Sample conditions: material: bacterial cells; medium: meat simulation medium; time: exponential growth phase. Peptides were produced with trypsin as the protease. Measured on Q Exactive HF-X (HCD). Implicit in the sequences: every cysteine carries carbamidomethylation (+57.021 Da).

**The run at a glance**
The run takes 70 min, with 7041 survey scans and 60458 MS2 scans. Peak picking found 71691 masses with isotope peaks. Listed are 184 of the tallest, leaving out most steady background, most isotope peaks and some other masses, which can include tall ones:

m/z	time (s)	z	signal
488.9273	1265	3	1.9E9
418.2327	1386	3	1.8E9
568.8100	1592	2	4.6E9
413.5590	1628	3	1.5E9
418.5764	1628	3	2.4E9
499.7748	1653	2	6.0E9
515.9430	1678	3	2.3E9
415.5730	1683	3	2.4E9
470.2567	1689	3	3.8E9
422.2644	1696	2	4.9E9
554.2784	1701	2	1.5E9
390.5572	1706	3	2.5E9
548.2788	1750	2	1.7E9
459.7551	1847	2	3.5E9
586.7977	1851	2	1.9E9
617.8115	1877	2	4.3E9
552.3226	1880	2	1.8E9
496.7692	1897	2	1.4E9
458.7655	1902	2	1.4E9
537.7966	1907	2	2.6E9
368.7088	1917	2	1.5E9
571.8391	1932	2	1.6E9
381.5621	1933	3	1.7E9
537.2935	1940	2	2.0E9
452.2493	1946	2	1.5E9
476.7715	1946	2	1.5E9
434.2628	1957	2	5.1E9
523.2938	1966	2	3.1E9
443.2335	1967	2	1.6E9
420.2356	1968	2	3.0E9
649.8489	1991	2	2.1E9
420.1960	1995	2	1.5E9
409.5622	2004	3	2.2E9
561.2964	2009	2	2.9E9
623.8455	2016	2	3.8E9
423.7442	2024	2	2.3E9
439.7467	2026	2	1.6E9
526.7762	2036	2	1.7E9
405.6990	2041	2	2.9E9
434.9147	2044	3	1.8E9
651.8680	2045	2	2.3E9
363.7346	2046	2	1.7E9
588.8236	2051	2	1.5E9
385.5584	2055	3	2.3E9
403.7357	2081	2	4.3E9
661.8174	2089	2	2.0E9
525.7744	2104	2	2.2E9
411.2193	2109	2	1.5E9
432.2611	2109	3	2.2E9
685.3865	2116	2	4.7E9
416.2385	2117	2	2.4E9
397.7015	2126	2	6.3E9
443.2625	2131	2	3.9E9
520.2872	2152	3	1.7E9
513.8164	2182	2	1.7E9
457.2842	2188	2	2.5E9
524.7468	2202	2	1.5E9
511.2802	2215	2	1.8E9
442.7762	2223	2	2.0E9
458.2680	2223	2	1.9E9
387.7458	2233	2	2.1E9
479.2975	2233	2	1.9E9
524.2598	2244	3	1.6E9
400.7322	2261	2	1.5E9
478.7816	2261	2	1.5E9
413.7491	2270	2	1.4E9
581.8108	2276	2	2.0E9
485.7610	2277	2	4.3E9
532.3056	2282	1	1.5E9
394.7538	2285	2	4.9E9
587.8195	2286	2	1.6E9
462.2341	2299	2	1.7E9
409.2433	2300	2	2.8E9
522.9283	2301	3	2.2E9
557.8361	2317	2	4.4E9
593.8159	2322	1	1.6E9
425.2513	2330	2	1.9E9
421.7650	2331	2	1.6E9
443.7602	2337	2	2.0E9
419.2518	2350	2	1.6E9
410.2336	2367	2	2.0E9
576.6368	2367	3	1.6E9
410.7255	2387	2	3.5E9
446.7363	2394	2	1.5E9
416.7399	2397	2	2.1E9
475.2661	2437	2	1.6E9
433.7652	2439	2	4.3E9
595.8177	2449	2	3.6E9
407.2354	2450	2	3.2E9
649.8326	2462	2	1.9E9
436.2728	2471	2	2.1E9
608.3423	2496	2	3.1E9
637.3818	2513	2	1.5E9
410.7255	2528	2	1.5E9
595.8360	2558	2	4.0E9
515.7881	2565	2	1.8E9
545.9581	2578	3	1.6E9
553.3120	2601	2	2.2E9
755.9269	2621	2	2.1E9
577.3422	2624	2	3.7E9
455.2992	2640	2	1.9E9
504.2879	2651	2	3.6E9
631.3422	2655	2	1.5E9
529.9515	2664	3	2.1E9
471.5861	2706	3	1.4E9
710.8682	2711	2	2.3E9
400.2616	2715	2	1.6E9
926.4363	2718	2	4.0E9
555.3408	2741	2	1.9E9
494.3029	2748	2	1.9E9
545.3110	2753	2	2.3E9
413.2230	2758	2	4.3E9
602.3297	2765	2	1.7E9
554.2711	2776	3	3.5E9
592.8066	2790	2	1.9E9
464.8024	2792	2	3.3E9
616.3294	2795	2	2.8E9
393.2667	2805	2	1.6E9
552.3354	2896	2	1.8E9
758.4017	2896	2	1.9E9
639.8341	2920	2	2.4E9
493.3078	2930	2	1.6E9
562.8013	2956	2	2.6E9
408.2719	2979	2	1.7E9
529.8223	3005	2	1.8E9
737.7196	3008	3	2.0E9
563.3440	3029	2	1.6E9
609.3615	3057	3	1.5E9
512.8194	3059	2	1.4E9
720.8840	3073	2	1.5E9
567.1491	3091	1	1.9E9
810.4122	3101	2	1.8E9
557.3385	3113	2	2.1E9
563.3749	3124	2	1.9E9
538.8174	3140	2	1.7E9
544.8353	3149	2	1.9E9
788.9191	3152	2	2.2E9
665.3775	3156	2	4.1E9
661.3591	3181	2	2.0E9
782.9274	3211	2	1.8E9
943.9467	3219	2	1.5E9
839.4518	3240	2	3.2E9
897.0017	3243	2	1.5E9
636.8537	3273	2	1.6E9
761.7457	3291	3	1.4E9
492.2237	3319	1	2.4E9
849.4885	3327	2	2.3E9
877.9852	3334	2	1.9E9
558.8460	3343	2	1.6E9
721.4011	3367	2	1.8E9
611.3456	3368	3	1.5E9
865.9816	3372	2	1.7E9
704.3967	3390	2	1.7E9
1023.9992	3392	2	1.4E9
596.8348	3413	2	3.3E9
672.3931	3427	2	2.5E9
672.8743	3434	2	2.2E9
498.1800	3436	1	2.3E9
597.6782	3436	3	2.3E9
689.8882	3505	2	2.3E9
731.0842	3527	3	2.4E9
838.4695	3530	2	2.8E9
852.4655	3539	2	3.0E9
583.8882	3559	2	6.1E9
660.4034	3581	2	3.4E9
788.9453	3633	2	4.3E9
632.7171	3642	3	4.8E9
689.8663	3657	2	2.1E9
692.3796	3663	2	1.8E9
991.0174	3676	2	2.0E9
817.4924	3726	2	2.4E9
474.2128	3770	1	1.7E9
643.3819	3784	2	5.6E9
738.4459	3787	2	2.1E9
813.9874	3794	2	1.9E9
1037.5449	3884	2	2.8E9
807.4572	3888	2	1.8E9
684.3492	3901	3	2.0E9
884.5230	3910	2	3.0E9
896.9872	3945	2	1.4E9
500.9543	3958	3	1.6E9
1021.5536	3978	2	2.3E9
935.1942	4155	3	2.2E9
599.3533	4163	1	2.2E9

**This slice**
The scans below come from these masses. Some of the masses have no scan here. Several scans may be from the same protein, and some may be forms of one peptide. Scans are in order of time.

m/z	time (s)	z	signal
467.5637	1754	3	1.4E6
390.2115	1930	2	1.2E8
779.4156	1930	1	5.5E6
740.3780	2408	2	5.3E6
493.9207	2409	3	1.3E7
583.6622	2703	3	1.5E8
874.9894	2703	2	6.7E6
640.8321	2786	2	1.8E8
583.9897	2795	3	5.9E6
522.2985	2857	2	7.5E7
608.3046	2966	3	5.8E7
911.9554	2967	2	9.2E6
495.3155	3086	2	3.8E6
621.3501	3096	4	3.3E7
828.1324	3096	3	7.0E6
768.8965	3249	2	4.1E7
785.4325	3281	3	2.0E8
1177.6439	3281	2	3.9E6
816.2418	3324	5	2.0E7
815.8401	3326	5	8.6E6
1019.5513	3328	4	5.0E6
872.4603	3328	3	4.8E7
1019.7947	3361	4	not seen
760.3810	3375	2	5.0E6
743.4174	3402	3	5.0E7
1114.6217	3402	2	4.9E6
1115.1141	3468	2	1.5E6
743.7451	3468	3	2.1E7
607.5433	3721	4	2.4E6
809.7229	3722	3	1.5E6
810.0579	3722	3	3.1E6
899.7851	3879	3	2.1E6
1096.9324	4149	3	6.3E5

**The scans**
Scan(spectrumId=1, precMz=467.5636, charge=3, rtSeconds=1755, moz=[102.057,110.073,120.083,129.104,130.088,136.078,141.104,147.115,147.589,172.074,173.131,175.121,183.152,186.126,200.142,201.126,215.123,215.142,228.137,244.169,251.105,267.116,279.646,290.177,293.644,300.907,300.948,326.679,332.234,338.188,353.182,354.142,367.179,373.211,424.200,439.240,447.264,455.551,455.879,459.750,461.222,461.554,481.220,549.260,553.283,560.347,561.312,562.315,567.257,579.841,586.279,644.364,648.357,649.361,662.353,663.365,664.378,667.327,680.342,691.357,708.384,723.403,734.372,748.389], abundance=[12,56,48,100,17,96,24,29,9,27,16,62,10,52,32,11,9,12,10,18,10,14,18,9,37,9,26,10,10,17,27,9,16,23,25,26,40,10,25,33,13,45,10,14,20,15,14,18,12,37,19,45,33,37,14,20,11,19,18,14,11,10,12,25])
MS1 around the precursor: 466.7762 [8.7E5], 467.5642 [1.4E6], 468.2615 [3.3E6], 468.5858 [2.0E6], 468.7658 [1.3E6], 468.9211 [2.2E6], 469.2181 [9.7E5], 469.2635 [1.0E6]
What each peak is:
y1 175.121
y2 338.188
y3 439.240
y4 553.283
y5 667.327
b2^2 147.589
b4 586.279
b4^2 293.644
b5^2 367.179
b6^2 424.200
b7^2 481.220
p-18^3 461.222
p-17^3 461.554
imm. E 102.057
imm. H 110.073
imm. F 120.083
imm. Y 136.078
ID: HRYEFNNTYR isolated at M+1
Probability: 99%
Protein: CTP synthase (pyrG, A0A1D2JY35)

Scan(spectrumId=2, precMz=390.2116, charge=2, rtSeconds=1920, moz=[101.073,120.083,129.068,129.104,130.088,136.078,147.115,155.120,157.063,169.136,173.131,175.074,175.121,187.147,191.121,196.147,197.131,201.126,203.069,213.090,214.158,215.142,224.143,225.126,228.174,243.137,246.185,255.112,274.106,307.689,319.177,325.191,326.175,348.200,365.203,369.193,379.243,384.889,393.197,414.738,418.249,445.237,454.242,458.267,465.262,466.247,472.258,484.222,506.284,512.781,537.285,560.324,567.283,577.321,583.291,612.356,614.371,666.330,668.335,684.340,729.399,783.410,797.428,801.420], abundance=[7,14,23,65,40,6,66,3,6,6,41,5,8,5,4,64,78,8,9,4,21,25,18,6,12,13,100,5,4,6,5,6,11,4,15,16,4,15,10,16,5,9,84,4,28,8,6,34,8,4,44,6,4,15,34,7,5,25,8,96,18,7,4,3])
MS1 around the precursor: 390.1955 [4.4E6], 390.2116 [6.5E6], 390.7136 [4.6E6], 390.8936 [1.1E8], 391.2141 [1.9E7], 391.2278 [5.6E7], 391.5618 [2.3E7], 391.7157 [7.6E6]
What each peak is:
y1 175.121
y3 319.177
y4 466.247
y5 537.285
y6 666.330
b2 243.137
b2-18 225.126
a2 215.142
imm. F 120.083
ID: IEAFSGR
Probability: 90%
Protein: Phosphopentomutase (deoB, A0A1D2KBN2)

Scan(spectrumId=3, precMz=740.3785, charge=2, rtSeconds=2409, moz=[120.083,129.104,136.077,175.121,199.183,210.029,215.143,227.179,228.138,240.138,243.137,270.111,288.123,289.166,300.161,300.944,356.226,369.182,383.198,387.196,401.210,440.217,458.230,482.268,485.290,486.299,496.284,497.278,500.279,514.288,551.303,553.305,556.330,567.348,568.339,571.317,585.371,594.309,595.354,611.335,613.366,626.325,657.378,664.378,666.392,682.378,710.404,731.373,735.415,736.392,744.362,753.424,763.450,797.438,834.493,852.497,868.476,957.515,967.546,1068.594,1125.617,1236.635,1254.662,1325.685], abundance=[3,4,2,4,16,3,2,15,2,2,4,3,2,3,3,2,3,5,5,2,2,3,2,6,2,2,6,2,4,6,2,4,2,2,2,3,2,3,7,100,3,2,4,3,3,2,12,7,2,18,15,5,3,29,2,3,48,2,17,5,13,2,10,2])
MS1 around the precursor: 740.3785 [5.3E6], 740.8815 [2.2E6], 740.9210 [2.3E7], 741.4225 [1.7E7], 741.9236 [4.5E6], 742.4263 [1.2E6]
What each peak is:
y1 175.121
y6 736.392
b2 243.137
b6 744.362
a2 215.143
p-18^2 731.373
imm. Y 136.077
ID: EITREDPYMLGR
Probability: 90%
Protein: Phosphopentomutase (deoB, A0A1D2KBN2)
Probable second peptide in the scan: ILEGTVASVPPQGGR (2+), giving b2 227.179, y3 289.166, y6 611.335, b6 613.366, y7 710.404, y8 797.438, y9 868.476, y10 967.546, y11 1068.594, y12 1125.617, y13 1254.662

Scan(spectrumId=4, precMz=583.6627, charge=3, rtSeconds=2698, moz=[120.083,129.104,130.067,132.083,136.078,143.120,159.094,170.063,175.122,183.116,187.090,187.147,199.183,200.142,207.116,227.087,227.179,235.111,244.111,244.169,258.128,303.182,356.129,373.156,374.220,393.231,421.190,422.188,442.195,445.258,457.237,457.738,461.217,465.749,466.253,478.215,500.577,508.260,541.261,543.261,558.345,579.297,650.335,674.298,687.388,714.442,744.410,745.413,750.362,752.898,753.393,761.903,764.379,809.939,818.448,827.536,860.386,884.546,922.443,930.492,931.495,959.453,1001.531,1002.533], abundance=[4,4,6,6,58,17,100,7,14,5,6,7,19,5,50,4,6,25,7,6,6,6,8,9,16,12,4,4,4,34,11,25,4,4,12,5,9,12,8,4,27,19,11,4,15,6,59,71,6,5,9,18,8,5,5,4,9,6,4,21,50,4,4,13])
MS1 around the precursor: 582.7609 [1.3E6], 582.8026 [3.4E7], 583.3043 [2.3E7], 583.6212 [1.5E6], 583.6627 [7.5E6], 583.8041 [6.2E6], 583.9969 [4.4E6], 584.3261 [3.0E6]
What each peak is:
y1 175.122
y3 393.231
y4 508.260
y5 579.297
y6 650.335
y7 764.379
y9 922.443
y14^2 761.903
y15^2 818.448
b2 227.179
b6 714.442
b8 884.546
y14-18^2 752.898
y14-17^2 753.393
y15-17^2 809.939
a2 199.183
imm. F 120.083
imm. Y 136.078
ID: IIARPYLGTNAADFAR
Probability: 99%
Protein: Phosphopentomutase (deoB, A0A1D2KBN2)
Probable second peptide in the scan: YAWGEIAAQR (2+), giving b2 235.111, y2 303.182, y3 374.220, b3 421.190, y4 445.258, b4 478.215, y5 558.345, y6 687.388, y7 744.410, y8 930.492, y9 1001.531

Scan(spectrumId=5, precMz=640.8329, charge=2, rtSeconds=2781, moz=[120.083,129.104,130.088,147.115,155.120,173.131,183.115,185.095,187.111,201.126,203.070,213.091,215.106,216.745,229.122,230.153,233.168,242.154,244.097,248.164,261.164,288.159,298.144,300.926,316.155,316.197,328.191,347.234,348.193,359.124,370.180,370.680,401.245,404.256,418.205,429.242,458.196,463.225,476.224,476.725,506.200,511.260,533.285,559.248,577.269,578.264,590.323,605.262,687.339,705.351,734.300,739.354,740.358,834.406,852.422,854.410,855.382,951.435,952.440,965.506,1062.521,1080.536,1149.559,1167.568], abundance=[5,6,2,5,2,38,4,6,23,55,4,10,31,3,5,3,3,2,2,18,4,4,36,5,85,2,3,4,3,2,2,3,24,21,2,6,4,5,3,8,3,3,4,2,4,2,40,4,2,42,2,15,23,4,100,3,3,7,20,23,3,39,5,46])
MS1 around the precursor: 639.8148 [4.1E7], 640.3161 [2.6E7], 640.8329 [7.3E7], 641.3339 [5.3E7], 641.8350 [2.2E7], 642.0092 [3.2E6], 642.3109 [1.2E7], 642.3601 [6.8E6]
What each peak is:
y1 147.115
y2 248.164
y3 347.234
y4 404.256
y6 590.323
y7 705.351
y8 852.422
y9 965.506
y10 1080.536
y11 1167.568
b2 201.126
b3 316.155
b4 429.242
y1-18 129.104
y1-17 130.088
y2-18 230.153
y7-18 687.339
y8-18 834.406
y8-17^2 418.205
y10-18 1062.521
y11-18 1149.559
b2-18 183.115
b3-18 298.144
a2 173.131
a3 288.159
a4 401.245
SD internal 203.070
DI internal 229.122
IF-28 internal 233.168
GEG internal 244.097
IF internal 261.164
DGEG internal 359.124
SDIF internal 463.225
imm. F 120.083
ID: ISDIFDGEGVTK
Probability: 99%
Protein: Phosphopentomutase (deoB, A0A1D2KBN2)

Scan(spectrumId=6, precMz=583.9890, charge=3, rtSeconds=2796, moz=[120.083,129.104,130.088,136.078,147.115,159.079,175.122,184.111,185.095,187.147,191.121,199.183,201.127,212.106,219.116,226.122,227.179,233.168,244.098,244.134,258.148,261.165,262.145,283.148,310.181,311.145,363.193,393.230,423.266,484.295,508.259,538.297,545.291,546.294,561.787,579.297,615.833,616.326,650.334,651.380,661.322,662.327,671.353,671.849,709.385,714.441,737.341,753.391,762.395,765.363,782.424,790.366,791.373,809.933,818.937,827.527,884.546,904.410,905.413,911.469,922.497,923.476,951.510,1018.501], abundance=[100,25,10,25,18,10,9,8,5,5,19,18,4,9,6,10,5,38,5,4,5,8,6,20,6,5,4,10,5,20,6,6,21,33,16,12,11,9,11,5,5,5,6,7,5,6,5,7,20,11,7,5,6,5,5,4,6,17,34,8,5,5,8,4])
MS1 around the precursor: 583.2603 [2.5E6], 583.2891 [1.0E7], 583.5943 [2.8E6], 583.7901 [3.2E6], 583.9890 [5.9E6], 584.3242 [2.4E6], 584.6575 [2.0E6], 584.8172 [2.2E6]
Relative to scan 4, this peptide measures about 0.98 Da heavier. Recurring here: scan 4's b2, b6, b8, y1, y3, y4, y5 and y6. Moved by the same mass, divided by the ion's charge: scan 4's y7 to 765.363, y14^2 to 762.395, y15^2 to 818.937.
What each peak is:
y1 175.122
y3 393.230
y4 508.259
y5 579.297
y6 650.334
y7 765.363
y14^2 762.395
y15^2 818.937
y15^3 546.294
b2 227.179
b6 714.441
b7 827.527
b8 884.546
y10-18 1018.501
y14-18^2 753.391
y15-18^2 809.933
b9-18^2 484.295
a2 199.183
GT internal 159.079
FA-28 internal 191.121
FA internal 219.116
imm. F 120.083
imm. Y 136.078
ID: IIARPYLGTN[+0.9840]AADFAR
Probability: 99%
Protein: Phosphopentomutase (deoB, A0A1D2KBN2)

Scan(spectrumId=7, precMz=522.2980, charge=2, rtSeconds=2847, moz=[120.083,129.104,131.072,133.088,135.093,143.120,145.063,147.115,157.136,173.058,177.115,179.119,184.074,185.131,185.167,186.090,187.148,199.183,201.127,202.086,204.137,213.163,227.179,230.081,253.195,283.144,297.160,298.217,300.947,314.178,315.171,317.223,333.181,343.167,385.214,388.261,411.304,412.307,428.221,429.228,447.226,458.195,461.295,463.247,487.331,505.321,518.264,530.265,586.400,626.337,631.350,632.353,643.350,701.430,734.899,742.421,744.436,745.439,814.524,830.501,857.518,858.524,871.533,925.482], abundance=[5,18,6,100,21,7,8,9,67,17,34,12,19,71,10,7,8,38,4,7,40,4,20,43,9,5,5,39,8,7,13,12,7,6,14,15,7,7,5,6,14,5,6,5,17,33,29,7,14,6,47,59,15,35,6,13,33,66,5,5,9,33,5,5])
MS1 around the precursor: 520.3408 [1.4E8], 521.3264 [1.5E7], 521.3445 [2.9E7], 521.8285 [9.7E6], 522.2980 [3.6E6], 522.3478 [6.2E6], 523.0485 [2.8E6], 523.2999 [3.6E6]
What each peak is:
y1 147.115
y2 204.137
y3 317.223
y4 388.261
y5 487.331
y6 586.400
y7 701.430
y9 871.533
b2 173.058
b3 230.081
b4 343.167
b5 458.195
y1-18 129.104
a2 145.063
a3 202.086
a4 315.171
ID: DGGLDVVAIGK
Probability: 99%
Protein: Phosphopentomutase (deoB, A0A1D2KBN2)

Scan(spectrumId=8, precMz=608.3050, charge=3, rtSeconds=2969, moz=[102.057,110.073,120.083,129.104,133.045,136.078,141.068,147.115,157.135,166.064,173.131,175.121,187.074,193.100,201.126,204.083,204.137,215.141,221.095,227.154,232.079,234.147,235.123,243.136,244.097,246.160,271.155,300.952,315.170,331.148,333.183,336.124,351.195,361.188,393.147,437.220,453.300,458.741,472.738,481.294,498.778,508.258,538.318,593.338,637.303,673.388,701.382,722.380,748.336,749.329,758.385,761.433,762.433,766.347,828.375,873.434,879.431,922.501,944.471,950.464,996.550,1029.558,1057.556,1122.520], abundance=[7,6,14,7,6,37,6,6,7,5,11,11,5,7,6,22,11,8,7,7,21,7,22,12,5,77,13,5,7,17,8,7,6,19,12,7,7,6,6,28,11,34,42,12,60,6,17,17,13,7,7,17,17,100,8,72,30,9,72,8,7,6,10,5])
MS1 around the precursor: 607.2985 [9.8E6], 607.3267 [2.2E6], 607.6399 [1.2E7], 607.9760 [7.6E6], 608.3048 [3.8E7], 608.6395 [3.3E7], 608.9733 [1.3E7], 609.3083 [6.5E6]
What each peak is:
y1 175.121
y2 246.160
y3 361.188
y4 508.258
y5 637.303
y6 766.347
y7 879.431
y8 950.464
y10 1122.520
b2 271.155
b4 481.294
b5 538.318
b6 701.382
b6^2 351.195
b8 873.434
b8^2 437.220
b9 944.471
b9^2 472.738
b10 1057.556
y6-18 748.336
a4 453.300
a6 673.388
a10 1029.558
DA internal 187.074
GY-28 internal 193.100
LE-28 internal 215.141
GY internal 221.095
LE internal 243.136
GDA internal 244.097
YGD internal 336.124
GYGD internal 393.147
imm. E 102.057
imm. F 120.083
imm. Y 136.078
ID: RNPIGYGDALEEFDAR
Probability: 99%
Protein: Phosphopentomutase (deoB, A0A1D2KBN2)
Probable second peptide in the scan: MSHISTGGGASLEFIEGK (3+), giving y1 147.115, y2 204.137, y3 333.183, y5 593.338, y6 722.380, b9 828.375, y8 922.501

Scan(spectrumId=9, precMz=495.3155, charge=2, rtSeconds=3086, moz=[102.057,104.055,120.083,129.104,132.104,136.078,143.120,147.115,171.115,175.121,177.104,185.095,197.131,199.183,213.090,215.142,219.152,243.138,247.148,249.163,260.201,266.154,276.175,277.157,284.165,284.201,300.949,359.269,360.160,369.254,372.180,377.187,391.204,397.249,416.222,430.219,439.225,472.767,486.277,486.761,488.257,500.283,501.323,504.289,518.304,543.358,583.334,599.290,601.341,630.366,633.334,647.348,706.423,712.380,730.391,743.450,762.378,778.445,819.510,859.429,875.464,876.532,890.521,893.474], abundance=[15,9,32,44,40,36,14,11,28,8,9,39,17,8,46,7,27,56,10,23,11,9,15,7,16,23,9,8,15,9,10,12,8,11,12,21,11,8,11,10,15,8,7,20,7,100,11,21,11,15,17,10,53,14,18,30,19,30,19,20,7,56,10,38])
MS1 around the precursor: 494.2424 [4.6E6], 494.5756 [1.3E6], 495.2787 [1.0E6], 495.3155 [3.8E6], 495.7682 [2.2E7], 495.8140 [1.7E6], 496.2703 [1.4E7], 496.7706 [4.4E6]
What each peak is:
y1 147.115
y2 260.201
y3 359.269
y5 543.358
y6 706.423
y7 819.510
y8 876.532
b2 171.115
b3 284.201
y1-18 129.104
y4-17^2 215.142
a2 143.120
PSV-18 internal 266.154
PSV internal 284.165
PSVL internal 397.249
imm. Y 136.078
ID: LGLYPSVLK
Probability: 90%
Protein: CTP synthase (pyrG, A0A1D2JY35)

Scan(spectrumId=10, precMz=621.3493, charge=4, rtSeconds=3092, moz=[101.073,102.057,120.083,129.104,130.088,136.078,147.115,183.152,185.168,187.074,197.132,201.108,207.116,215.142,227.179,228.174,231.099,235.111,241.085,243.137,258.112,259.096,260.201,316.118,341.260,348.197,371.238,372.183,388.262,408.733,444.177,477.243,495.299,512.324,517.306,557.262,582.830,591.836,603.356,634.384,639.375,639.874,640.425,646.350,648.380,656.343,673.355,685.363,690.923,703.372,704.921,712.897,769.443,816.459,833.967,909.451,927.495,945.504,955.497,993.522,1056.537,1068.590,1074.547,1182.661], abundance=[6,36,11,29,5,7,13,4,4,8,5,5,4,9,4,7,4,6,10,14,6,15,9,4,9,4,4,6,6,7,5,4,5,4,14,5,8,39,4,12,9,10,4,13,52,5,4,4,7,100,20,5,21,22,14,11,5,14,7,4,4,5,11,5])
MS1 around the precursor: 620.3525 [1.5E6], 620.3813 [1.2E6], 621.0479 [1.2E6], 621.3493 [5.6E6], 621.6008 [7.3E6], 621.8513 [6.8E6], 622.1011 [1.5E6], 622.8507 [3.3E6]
What each peak is:
y1 147.115
y2 260.201
y3 388.262
y4 517.306
y5 646.350
y6 703.372
y7 816.459
y7^2 408.733
y8 945.504
y9 1074.547
b2 228.174
b3 341.260
b5 512.324
b6 640.425
b12 1182.661
b12^2 591.836
b13^2 648.380
b14^2 704.921
b15^2 769.443
b16^2 833.967
y1-18 129.104
y1-17 130.088
y3-17 371.238
y6-18 685.363
y8-18 927.495
y9-18 1056.537
b5-17 495.299
b12-18^2 582.830
b13-18^2 639.375
GE internal 187.074
EI-28 internal 215.142
IL internal 227.179
TE internal 231.099
EE-18 internal 241.085
EI internal 243.137
EQ internal 258.112
EE internal 259.096
GEE internal 316.118
LEE internal 372.183
GEEQ internal 444.177
imm. Q 101.073
imm. E 102.057
b13-18^2 13C 639.874
ID: KVIGNKPASGTEILEELGEEQLK
Probability: 99%
Protein: Phosphopentomutase (deoB, A0A1D2KBN2)

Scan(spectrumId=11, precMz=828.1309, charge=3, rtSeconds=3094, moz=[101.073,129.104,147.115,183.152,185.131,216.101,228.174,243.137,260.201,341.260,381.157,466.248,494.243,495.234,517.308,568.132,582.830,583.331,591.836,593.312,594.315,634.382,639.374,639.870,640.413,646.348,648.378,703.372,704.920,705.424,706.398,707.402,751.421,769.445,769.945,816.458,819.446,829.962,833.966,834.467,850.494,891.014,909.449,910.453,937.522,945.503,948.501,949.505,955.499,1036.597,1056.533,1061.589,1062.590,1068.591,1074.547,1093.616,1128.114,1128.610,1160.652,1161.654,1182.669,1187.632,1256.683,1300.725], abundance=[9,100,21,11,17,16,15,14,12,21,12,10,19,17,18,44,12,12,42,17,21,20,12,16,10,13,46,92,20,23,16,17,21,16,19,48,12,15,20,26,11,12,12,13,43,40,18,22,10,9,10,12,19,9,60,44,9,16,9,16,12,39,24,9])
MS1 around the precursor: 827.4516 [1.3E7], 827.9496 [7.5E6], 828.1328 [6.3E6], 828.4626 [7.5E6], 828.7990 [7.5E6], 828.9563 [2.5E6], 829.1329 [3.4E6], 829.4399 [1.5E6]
The same neutral mass as scan 10, at another charge and at about the same time. Shared peaks include that scan's y1, y2, y4, y5, y6, y7, y8 and y9.
What each peak is:
y1 147.115
y2 260.201
y4 517.308
y5 646.348
y6 703.372
y7 816.458
y8 945.503
y9 1074.547
y10 1187.632
y10^2 594.315
y11 1300.725
y21^2 1128.114
b2 228.174
b3 341.260
b12 1182.669
b12^2 591.836
b13^2 648.378
b14^2 704.920
b15^2 769.445
b16^2 833.966
y1-18 129.104
y9-18 1056.533
b11-17 1036.597
b12-18^2 582.830
b13-18^2 639.374
b13-17^2 639.870
ASG internal 216.101
EI internal 243.137
imm. Q 101.073
b12-18^2 13C 583.331
b14^2 13C 705.424
b15^2 13C 769.945
b16^2 13C 834.467
y21^2 13C 1128.610
ID: KVIGNKPASGTEILEELGEEQLK
Probability: 99%
Protein: Phosphopentomutase (deoB, A0A1D2KBN2)
Probable second peptide in the scan: IASQYGVSVSYLVNR (2+), giving b2 185.131, y6 751.421, y7 850.494, y8 937.522, y10 1093.616, y11 1256.683

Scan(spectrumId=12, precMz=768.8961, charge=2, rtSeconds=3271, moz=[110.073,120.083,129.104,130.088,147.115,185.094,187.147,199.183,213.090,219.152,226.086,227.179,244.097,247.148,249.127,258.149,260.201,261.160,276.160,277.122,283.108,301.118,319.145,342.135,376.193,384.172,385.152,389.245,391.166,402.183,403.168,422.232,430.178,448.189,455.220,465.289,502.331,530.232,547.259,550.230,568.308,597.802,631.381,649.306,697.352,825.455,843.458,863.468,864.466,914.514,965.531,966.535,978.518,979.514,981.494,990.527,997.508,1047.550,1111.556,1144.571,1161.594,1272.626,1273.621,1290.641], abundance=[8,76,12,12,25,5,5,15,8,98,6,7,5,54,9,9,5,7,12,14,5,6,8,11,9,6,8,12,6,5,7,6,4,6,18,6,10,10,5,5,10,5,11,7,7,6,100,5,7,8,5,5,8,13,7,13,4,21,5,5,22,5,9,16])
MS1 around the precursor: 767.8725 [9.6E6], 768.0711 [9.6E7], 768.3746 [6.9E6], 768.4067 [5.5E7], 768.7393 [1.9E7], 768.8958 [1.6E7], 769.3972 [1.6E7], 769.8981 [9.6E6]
What each peak is:
y1 147.115
y2 276.160
y3 389.245
y4 502.331
y5 631.381
y7 843.458
y7^2 422.232
y8 990.527
y9 1047.550
y10 1161.594
y11 1290.641
b2 247.148
b3 376.193
b5 547.259
y1-18 129.104
y1-17 130.088
y2-18 258.149
y7-18 825.455
y10-17 1144.571
y11-18 1272.626
y11-17 1273.621
b5-17 530.232
a2 219.152
PD-28 internal 185.094
LI-28 internal 199.183
PD internal 213.090
EN-18 internal 226.086
LI internal 227.179
EN internal 244.097
FE-28 internal 249.127
FE internal 277.122
ENG-18 internal 283.108
ENG internal 301.118
NGF internal 319.145
PDE internal 342.135
FEN internal 391.166
FENG internal 448.189
PDEL internal 455.220
PDELI internal 568.308
PDELIE internal 697.352
imm. F 120.083
ID: VFENGFPDELIEK
Probability: 99%
Protein: Phosphopentomutase (deoB, A0A1D2KBN2)

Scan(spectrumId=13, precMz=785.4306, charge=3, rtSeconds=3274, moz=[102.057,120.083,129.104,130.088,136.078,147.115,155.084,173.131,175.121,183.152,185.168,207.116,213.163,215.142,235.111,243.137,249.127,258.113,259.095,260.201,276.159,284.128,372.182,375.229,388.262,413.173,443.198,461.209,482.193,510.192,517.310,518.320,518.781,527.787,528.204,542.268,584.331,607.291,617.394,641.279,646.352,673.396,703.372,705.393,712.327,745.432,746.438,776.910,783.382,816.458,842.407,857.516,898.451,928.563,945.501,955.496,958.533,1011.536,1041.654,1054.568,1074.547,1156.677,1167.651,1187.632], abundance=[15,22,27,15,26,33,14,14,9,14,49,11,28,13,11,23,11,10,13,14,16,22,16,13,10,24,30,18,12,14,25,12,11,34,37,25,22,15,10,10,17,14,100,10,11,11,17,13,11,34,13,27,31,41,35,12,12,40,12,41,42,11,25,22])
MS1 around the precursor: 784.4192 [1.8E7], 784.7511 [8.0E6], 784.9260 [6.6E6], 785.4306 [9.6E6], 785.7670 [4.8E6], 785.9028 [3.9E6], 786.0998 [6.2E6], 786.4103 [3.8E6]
Against scan 10, this peptide measures about 128.10 Da lighter. Shared peaks include that scan's y2, y3, y4, y5, y6, y7, y8 and y9. Shifted by that mass, divided by the ion's charge: that scan's b3 to 213.163 (b2 here), b12 to 1054.568 (b11 here), b12^2 to 527.787 (b11^2 here), b13^2 to 584.331 (b12^2 here), b15^2 to 705.393 (b14^2 here).
What each peak is:
y1 147.115
y2 260.201
y3 388.262
y4 517.310
y5 646.352
y6 703.372
y7 816.458
y8 945.501
y9 1074.547
y10 1187.632
b2 213.163
b11 1054.568
b11^2 527.787
b12 1167.651
b12^2 584.331
b14^2 705.393
y1-18 129.104
y1-17 130.088
b11-18^2 518.781
a2 185.168
EI-28 internal 215.142
EI internal 243.137
EQ internal 258.113
EE internal 259.095
LEE internal 372.182
imm. E 102.057
ID: VIGNKPASGTEILEELGEEQLK
Probability: 99%
Protein: Phosphopentomutase (deoB, A0A1D2KBN2)

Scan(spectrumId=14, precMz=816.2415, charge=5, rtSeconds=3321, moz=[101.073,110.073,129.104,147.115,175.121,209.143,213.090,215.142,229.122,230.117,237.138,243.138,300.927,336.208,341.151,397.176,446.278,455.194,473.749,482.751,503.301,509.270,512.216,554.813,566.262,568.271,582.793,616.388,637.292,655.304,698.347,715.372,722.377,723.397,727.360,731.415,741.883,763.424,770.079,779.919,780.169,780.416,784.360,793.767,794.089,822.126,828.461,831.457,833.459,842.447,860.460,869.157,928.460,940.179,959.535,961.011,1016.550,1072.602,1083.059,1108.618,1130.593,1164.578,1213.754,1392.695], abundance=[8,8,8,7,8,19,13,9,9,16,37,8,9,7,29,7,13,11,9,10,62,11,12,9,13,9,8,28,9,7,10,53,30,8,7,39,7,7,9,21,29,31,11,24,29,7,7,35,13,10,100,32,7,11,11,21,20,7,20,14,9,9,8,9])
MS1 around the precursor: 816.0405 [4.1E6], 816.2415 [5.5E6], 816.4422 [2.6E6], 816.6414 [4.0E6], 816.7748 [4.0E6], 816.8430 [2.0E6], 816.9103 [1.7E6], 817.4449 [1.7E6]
What each peak is:
y1 175.121
y4 446.278
y5 503.301
y6 616.388
y7 731.415
y8 860.460
y9 959.535
y10 1016.550
y11 1130.593
b2 237.138
b3 336.208
b8 763.424
b10^2 482.751
b12 1164.578
b12^2 582.793
b14 1392.695
b22^3 770.079
b24^3 831.457
b25^3 869.157
y8-18 842.447
y14-17^2 727.360
b10-18^2 473.749
b11-18^2 509.270
a2 209.143
DP internal 213.090
TL internal 215.142
ID internal 229.122
LE internal 243.138
PDQ internal 341.151
PDQN internal 455.194
PDQNG internal 512.216
imm. Q 101.073
imm. H 110.073
ID: HVVGLEGANSAEIDPETKHPIIALLPDQNGVEDLGGTLR isolated at M+2
Probability: 85%
Protein: CTP synthase (pyrG, A0A1D2JY35)

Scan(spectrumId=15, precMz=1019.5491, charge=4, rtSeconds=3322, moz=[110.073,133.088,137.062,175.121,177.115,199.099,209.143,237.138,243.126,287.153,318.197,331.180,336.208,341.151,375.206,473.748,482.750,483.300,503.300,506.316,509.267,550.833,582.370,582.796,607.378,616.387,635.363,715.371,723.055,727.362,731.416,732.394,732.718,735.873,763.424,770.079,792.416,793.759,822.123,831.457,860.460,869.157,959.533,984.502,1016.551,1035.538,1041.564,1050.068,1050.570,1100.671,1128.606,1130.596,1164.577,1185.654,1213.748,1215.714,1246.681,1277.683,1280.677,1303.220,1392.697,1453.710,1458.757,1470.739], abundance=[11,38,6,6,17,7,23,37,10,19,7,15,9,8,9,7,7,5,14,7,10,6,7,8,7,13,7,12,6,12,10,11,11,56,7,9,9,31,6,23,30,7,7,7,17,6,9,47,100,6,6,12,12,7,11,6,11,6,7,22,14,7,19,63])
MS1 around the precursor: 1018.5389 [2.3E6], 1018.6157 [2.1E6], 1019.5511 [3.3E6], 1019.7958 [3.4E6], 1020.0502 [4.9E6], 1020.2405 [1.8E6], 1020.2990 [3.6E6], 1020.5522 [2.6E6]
What each peak is:
y1 175.121
y5 503.300
y6 616.387
y7 731.416
y8 860.460
y9 959.533
y10 1016.551
y11 1130.596
y14 1470.739
y14^2 735.873
y15^2 792.416
y32^3 1128.606
b2 237.138
b3 336.208
b5 506.316
b6 635.363
b8 763.424
b10^2 482.750
b11 1035.538
b12 1164.577
b12^2 582.796
b14 1392.697
b22^3 770.079
b23^3 793.759
b24^2 1246.681
b24^3 831.457
b25^2 1303.220
b25^3 869.157
y14-17 1453.710
y14-17^2 727.362
b3-18 318.197
b10-18^2 473.748
b11-18^2 509.267
a2 209.143
PDQ internal 341.151
imm. H 110.073
ID: HVVGLEGANSAEIDPETKHPIIALLPDQNGVEDLGGTLR
Probability: 99%
Protein: CTP synthase (pyrG, A0A1D2JY35)

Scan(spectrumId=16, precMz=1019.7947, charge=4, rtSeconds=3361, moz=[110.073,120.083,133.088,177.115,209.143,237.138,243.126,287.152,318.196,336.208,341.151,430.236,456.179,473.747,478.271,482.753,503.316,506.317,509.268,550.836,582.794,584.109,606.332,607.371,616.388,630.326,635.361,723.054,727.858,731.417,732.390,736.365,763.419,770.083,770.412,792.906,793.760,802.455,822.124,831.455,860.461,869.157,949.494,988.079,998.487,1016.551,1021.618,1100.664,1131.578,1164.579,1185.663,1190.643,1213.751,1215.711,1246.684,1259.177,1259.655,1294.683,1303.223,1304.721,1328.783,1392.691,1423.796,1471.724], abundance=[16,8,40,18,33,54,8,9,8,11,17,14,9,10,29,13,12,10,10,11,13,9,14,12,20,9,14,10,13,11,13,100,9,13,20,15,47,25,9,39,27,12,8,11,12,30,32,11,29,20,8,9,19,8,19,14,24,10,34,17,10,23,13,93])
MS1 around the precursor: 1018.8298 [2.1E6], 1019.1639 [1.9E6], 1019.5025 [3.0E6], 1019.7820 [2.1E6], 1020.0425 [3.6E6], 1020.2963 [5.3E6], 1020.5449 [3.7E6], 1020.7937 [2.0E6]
Against scan 15, the neutral mass is about 0.98 Da heavier. Shared peaks include scan 15's b24^2, b24^3, b25^2, b25^3, y6, y7, y8 and y10. Moved by the same mass, divided by the ion's charge: that scan's y11 to 1131.578, y14 to 1471.724, y14^2 to 736.365, y15^2 to 792.906.
What each peak is:
y6 616.388
y7 731.417
y8 860.461
y10 1016.551
y11 1131.578
y12^2 630.326
y14 1471.724
y14^2 736.365
y15^2 792.906
b2 237.138
b3 336.208
b5 506.317
b6 635.361
b8 763.419
b10^2 482.753
b12 1164.579
b12^2 582.794
b14 1392.691
b21^3 732.390
b22^3 770.083
b23^3 793.760
b24^2 1246.684
b24^3 831.455
b25^2 1303.223
b25^3 869.157
y14-17^2 727.858
b3-18 318.196
b9-18^2 430.236
b10-18^2 473.747
b11-18^2 509.268
b13-18 1259.655
a2 209.143
PDQ internal 341.151
PDQN[+0.9840] internal 456.179
imm. H 110.073
b22^3 13C 770.412
ID: HVVGLEGANSAEIDPETKHPIIALLPDQN[+0.9840]GVEDLGGTLR
Probability: 90%
Protein: CTP synthase (pyrG, A0A1D2JY35)

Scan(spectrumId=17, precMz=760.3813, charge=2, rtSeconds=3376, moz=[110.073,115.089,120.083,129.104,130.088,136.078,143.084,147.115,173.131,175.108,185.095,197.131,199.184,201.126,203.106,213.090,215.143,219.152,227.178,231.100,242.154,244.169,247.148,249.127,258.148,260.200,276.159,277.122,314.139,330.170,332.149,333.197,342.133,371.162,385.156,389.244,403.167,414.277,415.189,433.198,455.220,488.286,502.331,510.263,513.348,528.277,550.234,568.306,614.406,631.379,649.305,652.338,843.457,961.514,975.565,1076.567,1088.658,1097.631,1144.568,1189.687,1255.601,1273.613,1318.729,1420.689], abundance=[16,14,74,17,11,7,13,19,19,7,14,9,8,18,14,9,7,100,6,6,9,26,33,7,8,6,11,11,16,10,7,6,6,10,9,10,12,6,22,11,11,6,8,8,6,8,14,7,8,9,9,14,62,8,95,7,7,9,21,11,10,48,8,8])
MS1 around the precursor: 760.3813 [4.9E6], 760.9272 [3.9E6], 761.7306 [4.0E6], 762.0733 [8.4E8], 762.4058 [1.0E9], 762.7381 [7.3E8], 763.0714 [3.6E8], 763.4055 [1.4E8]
Relative to scan 12, this peptide measures about 17.03 Da lighter. The peaks in common include that scan's b2, y1, y2, y3, y4, y5 and y7. Shifted by that mass: scan 12's y10 to 1144.568, y11 to 1273.613.
What each peak is:
y1 147.115
y2 276.159
y3 389.244
y4 502.331
y5 631.379
y7 843.457
y10 1144.568
y11 1273.613
y12 1420.689
b2 247.148
y1-18 129.104
y1-17 130.088
y2-18 258.148
y11-18 1255.601
a2 219.152
PD-28 internal 185.095
LI-28 internal 199.184
PD internal 213.090
LI internal 227.178
FE-28 internal 249.127
FE internal 277.122
PDE internal 342.133
PDEL internal 455.220
PDELI internal 568.306
imm. F 120.083
ID: VFEN[-17.0265]GFPDELIEK
Probability: 70%
Protein: Phosphopentomutase (deoB, A0A1D2KBN2), if the peptide is right

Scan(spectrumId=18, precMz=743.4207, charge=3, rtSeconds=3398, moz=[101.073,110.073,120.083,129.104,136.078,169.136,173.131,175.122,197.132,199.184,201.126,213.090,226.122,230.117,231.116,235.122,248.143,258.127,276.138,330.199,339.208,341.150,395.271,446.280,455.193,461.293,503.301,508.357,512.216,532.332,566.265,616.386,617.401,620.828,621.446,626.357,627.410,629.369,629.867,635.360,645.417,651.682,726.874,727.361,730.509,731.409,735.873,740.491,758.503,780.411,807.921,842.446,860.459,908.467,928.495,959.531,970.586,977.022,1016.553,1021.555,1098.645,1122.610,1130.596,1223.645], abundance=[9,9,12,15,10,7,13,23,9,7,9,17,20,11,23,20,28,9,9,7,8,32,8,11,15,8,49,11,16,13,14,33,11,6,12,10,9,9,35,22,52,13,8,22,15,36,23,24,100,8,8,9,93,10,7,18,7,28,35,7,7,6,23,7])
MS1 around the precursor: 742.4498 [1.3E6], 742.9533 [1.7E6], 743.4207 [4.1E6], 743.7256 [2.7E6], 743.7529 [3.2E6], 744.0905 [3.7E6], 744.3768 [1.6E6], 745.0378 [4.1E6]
Compared with scan 15, the neutral mass is about 1846.93 Da lighter. Recurring here: that scan's y5, y6, y7, y8, y9, y10, y11 and y14^2.
What each peak is:
y1 175.122
y4 446.280
y5 503.301
y6 616.386
y7 731.409
y8 860.459
y9 959.531
y10 1016.553
y11 1130.596
y14^2 735.873
b2 235.122
b4 461.293
b5 532.332
b6 645.417
b7 758.503
b9 970.586
b10 1098.645
b12^2 635.360
y8-18 842.446
y12-18^2 620.828
y14-18^2 726.874
y14-17^2 727.361
b3-18 330.199
b6-18 627.410
b7-18 740.491
b12-18^2 626.357
a7 730.509
PD internal 213.090
PDQ internal 341.150
PIIA internal 395.271
PDQN internal 455.193
PIIAL internal 508.357
PDQNG internal 512.216
PIIALL internal 621.446
imm. Q 101.073
imm. H 110.073
ID: HPIIALLPDQNGVEDLGGTLR
Probability: 99%
Protein: CTP synthase (pyrG, A0A1D2JY35)

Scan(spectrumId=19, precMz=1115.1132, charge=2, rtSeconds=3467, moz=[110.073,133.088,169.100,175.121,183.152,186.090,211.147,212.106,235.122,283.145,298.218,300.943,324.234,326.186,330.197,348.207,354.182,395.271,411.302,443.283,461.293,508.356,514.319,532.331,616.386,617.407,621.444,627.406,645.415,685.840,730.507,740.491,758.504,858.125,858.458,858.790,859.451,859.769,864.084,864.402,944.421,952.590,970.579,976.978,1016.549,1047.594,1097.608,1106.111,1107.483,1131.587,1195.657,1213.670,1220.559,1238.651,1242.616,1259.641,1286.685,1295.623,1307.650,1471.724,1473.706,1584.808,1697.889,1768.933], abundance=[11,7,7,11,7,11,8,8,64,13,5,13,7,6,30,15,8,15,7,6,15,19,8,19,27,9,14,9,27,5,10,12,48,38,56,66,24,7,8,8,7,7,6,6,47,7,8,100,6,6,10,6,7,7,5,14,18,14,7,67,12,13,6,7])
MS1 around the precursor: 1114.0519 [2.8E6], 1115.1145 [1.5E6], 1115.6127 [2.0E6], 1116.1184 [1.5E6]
Against scan 18, this peptide measures about 0.97 Da heavier. Recurring here: that scan's b4, b5, b6, b7, b9, y1, y6 and y10. Shifted by that mass: scan 18's y11 to 1131.587.
What each peak is:
y1 175.121
y6 616.386
y10 1016.549
y11 1131.587
y12 1259.641
y14 1471.724
y15 1584.808
y16 1697.889
y17 1768.933
b2 235.122
b3 348.207
b4 461.293
b5 532.331
b6 645.415
b7 758.504
b9 970.579
b11 1213.670
y12-17 1242.616
b3-18 330.197
b4-18 443.283
b5-18 514.319
b6-18 627.406
b7-18 740.491
b11-18 1195.657
a7 730.507
p-18^2 1106.111
PI-28 internal 183.152
PI internal 211.147
IIA internal 298.218
PII internal 324.234
PIIA internal 395.271
IIAL internal 411.302
PIIAL internal 508.356
PIIALL internal 621.444
imm. H 110.073
ID: HPIIALLPDQN[+0.9840]GVEDLGGTLR
Probability: 99%
Protein: CTP synthase (pyrG, A0A1D2JY35)

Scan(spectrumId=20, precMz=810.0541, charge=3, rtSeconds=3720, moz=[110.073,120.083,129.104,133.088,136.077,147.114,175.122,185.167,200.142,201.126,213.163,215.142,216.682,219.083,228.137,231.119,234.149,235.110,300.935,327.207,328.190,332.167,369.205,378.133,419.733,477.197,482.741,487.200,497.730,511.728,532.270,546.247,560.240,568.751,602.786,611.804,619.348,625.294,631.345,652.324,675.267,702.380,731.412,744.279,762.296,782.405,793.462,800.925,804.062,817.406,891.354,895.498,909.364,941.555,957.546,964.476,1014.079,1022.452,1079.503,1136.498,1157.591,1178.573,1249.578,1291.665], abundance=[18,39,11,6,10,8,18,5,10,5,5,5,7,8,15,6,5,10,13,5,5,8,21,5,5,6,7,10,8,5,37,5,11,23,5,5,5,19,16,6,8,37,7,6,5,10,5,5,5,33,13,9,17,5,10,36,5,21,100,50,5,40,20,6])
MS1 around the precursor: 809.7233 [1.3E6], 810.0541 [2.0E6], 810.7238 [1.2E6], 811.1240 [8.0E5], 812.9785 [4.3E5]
What each peak is:
y1 175.122
y3 369.205
y4 532.270
y5 631.345
y6 702.380
y7 817.406
y8 964.476
y8^2 482.741
y9 1079.503
y10 1178.573
y11 1291.665
b4 487.200
b6 675.267
b7 762.296
b8 909.364
b9 1022.452
b9^2 511.728
b10 1136.498
b10^2 568.751
b11 1249.578
b11^2 625.294
b7-18 744.279
b8-18 891.354
b10-17^2 560.240
LV-28 internal 185.167
LN-28 internal 200.142
LV internal 213.163
MS internal 219.083
LN internal 228.137
SF internal 235.110
NLV internal 327.207
LVD internal 328.190
DFD internal 378.133
imm. H 110.073
imm. F 120.083
imm. Y 136.077
ID: SDFHGMSFLNLVDFDAVYGHR isolated at M+1
Probability: 99%
Protein: Phosphopentomutase (deoB, A0A1D2KBN2)

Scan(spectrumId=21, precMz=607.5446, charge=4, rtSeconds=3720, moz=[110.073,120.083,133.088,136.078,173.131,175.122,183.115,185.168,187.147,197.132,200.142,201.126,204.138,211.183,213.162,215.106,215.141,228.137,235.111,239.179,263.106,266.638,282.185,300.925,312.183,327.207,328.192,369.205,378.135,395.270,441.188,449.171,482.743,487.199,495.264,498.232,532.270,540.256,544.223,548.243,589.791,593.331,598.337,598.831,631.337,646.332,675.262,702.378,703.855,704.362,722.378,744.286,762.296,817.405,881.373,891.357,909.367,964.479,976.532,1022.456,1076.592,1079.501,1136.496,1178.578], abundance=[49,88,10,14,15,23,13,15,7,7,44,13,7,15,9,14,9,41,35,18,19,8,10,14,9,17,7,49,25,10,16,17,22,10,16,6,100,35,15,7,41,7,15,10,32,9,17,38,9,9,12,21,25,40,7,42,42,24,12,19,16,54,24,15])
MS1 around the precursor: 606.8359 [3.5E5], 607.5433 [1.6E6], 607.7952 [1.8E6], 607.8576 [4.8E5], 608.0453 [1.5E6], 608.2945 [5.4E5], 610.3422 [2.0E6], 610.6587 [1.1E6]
What each peak is:
y1 175.122
y2 312.183
y3 369.205
y4 532.270
y4^2 266.638
y5 631.337
y6 702.378
y7 817.405
y8 964.479
y8^2 482.743
y9 1079.501
y9^2 540.256
y10 1178.578
y10^2 589.791
y11^2 646.332
b4 487.199
b5 544.223
b6 675.262
b7 762.296
b8 909.367
b9 1022.456
b10 1136.496
b7-18 744.286
b8-18 891.357
a8 881.373
LV-28 internal 185.168
LN-28 internal 200.142
LV internal 213.162
VD internal 215.106
LN internal 228.137
SF internal 235.111
DF internal 263.106
NLV internal 327.207
LVD internal 328.192
DFD internal 378.135
DFDA internal 449.171
imm. H 110.073
imm. F 120.083
imm. Y 136.078
ID: SDFHGMSFLNLVDFDAVYGHR
Probability: 99%
Protein: Phosphopentomutase (deoB, A0A1D2KBN2)

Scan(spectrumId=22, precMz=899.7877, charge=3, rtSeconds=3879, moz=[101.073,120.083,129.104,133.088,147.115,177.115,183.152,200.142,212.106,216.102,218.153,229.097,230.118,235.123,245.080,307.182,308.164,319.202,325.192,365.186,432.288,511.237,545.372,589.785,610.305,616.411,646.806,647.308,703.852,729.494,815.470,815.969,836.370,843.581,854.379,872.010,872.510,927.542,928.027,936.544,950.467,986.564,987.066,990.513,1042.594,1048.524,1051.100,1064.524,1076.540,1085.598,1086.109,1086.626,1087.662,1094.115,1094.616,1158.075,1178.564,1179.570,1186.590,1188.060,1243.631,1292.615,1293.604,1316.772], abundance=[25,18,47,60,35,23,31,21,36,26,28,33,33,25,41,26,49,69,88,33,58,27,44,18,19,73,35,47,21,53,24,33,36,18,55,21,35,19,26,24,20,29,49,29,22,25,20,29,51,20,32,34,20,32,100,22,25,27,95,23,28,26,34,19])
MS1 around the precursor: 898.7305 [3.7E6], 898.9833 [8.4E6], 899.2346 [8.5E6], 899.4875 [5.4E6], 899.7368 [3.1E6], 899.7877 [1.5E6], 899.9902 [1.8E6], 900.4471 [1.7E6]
What each peak is:
y1 147.115
y5 610.305
y17^2 990.513
y19^2 1076.540
y20^2 1158.075
y21^2 1186.590
b2 212.106
b3 325.192
y1-18 129.104
b3-18 307.182
b3-17 308.164
b4-17 365.186
imm. F 120.083
ID: NPIGYGDALEEFDARLPEVFANMK isolated at M+1
Probability: 90%
Protein: Phosphopentomutase (deoB, A0A1D2KBN2)

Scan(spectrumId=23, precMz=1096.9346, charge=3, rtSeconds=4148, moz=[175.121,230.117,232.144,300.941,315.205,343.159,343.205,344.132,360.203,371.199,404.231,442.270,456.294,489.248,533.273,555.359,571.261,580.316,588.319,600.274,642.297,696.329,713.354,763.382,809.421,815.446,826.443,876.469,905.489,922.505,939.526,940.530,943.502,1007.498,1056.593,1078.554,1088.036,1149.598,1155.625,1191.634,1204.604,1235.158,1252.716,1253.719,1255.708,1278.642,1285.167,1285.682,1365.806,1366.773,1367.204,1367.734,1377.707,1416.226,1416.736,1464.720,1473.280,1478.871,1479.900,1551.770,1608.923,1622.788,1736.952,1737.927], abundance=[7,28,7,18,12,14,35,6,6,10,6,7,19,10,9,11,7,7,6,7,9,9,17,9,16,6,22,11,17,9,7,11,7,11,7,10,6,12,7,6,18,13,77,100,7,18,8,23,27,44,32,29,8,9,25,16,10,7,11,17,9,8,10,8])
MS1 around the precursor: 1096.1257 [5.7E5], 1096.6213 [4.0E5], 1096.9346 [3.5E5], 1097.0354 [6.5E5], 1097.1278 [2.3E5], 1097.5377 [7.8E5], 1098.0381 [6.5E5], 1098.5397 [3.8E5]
What each peak is:
y1 175.121
y4 580.316
y7 905.489
y21^2 1191.634
y22^2 1235.158
y23^2 1285.682
y24^2 1367.204
y25^2 1416.736
y26^2 1473.280
b3 230.117
b4 343.205
b5 456.294
b6 555.359
a4 315.205
ID: TGALIVYTSADSVLQ[+0.9840]IAAHEEVIPLDELYR isolated at M+1
Probability: 90%
Protein: Phosphopentomutase (deoB, A0A1D2KBN2)

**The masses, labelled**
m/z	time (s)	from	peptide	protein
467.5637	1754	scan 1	HRYEFNNTYR isolated at M+1	pyrG
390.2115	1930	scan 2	IEAFSGR	deoB
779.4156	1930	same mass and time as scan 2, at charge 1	IEAFSGR	deoB
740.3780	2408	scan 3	EITREDPYMLGR	deoB
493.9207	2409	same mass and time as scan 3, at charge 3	EITREDPYMLGR	deoB
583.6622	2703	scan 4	IIARPYLGTNAADFAR	deoB
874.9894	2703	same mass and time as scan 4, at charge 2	IIARPYLGTNAADFAR	deoB
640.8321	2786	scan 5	ISDIFDGEGVTK	deoB
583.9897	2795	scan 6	IIARPYLGTN[+0.9840]AADFAR	deoB
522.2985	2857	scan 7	DGGLDVVAIGK	deoB
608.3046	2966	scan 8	RNPIGYGDALEEFDAR	deoB
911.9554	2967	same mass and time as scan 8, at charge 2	RNPIGYGDALEEFDAR	deoB
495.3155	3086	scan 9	LGLYPSVLK	pyrG
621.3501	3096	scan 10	KVIGNKPASGTEILEELGEEQLK	deoB
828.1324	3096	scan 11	KVIGNKPASGTEILEELGEEQLK	deoB
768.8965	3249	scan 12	VFENGFPDELIEK	deoB
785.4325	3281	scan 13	VIGNKPASGTEILEELGEEQLK	deoB
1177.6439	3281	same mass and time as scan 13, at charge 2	VIGNKPASGTEILEELGEEQLK	deoB
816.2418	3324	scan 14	HVVGLEGANSAEIDPETKHPIIALLPDQNGVEDLGGTLR isolated at M+2	pyrG
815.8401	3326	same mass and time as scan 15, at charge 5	HVVGLEGANSAEIDPETKHPIIALLPDQNGVEDLGGTLR	pyrG
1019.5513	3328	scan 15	HVVGLEGANSAEIDPETKHPIIALLPDQNGVEDLGGTLR	pyrG
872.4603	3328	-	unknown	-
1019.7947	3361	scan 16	HVVGLEGANSAEIDPETKHPIIALLPDQN[+0.9840]GVEDLGGTLR	pyrG
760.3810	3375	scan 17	VFEN[-17.0265]GFPDELIEK (uncertain)	deoB, if the peptide is right
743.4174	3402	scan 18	HPIIALLPDQNGVEDLGGTLR	pyrG
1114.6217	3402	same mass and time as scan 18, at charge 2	HPIIALLPDQNGVEDLGGTLR	pyrG
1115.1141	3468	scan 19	HPIIALLPDQN[+0.9840]GVEDLGGTLR	pyrG
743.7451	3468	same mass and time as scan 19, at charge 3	HPIIALLPDQN[+0.9840]GVEDLGGTLR	pyrG
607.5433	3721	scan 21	SDFHGMSFLNLVDFDAVYGHR	deoB
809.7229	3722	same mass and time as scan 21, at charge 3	SDFHGMSFLNLVDFDAVYGHR	deoB
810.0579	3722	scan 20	SDFHGMSFLNLVDFDAVYGHR isolated at M+1	deoB
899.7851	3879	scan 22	NPIGYGDALEEFDARLPEVFANMK isolated at M+1	deoB
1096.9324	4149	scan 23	TGALIVYTSADSVLQ[+0.9840]IAAHEEVIPLDELYR isolated at M+1	deoB

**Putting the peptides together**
- Scans 1, 9, 14, 15, 16, 18 and 19: 4 peptides of CTP synthase (pyrG, A0A1D2JY35). These scans cover residues 394-441 and 462-471 of its 533 residues.
- Scans 2, 3, 4, 5, 6, 7, 8, 10, 11, 12, 13, 20, 21, 22 and 23: 12 peptides of Phosphopentomutase (deoB, A0A1D2KBN2). These scans cover residues 104-176, 183-210, 232-254 and 274-319 of its 394 residues. Scan 17 may belong here too.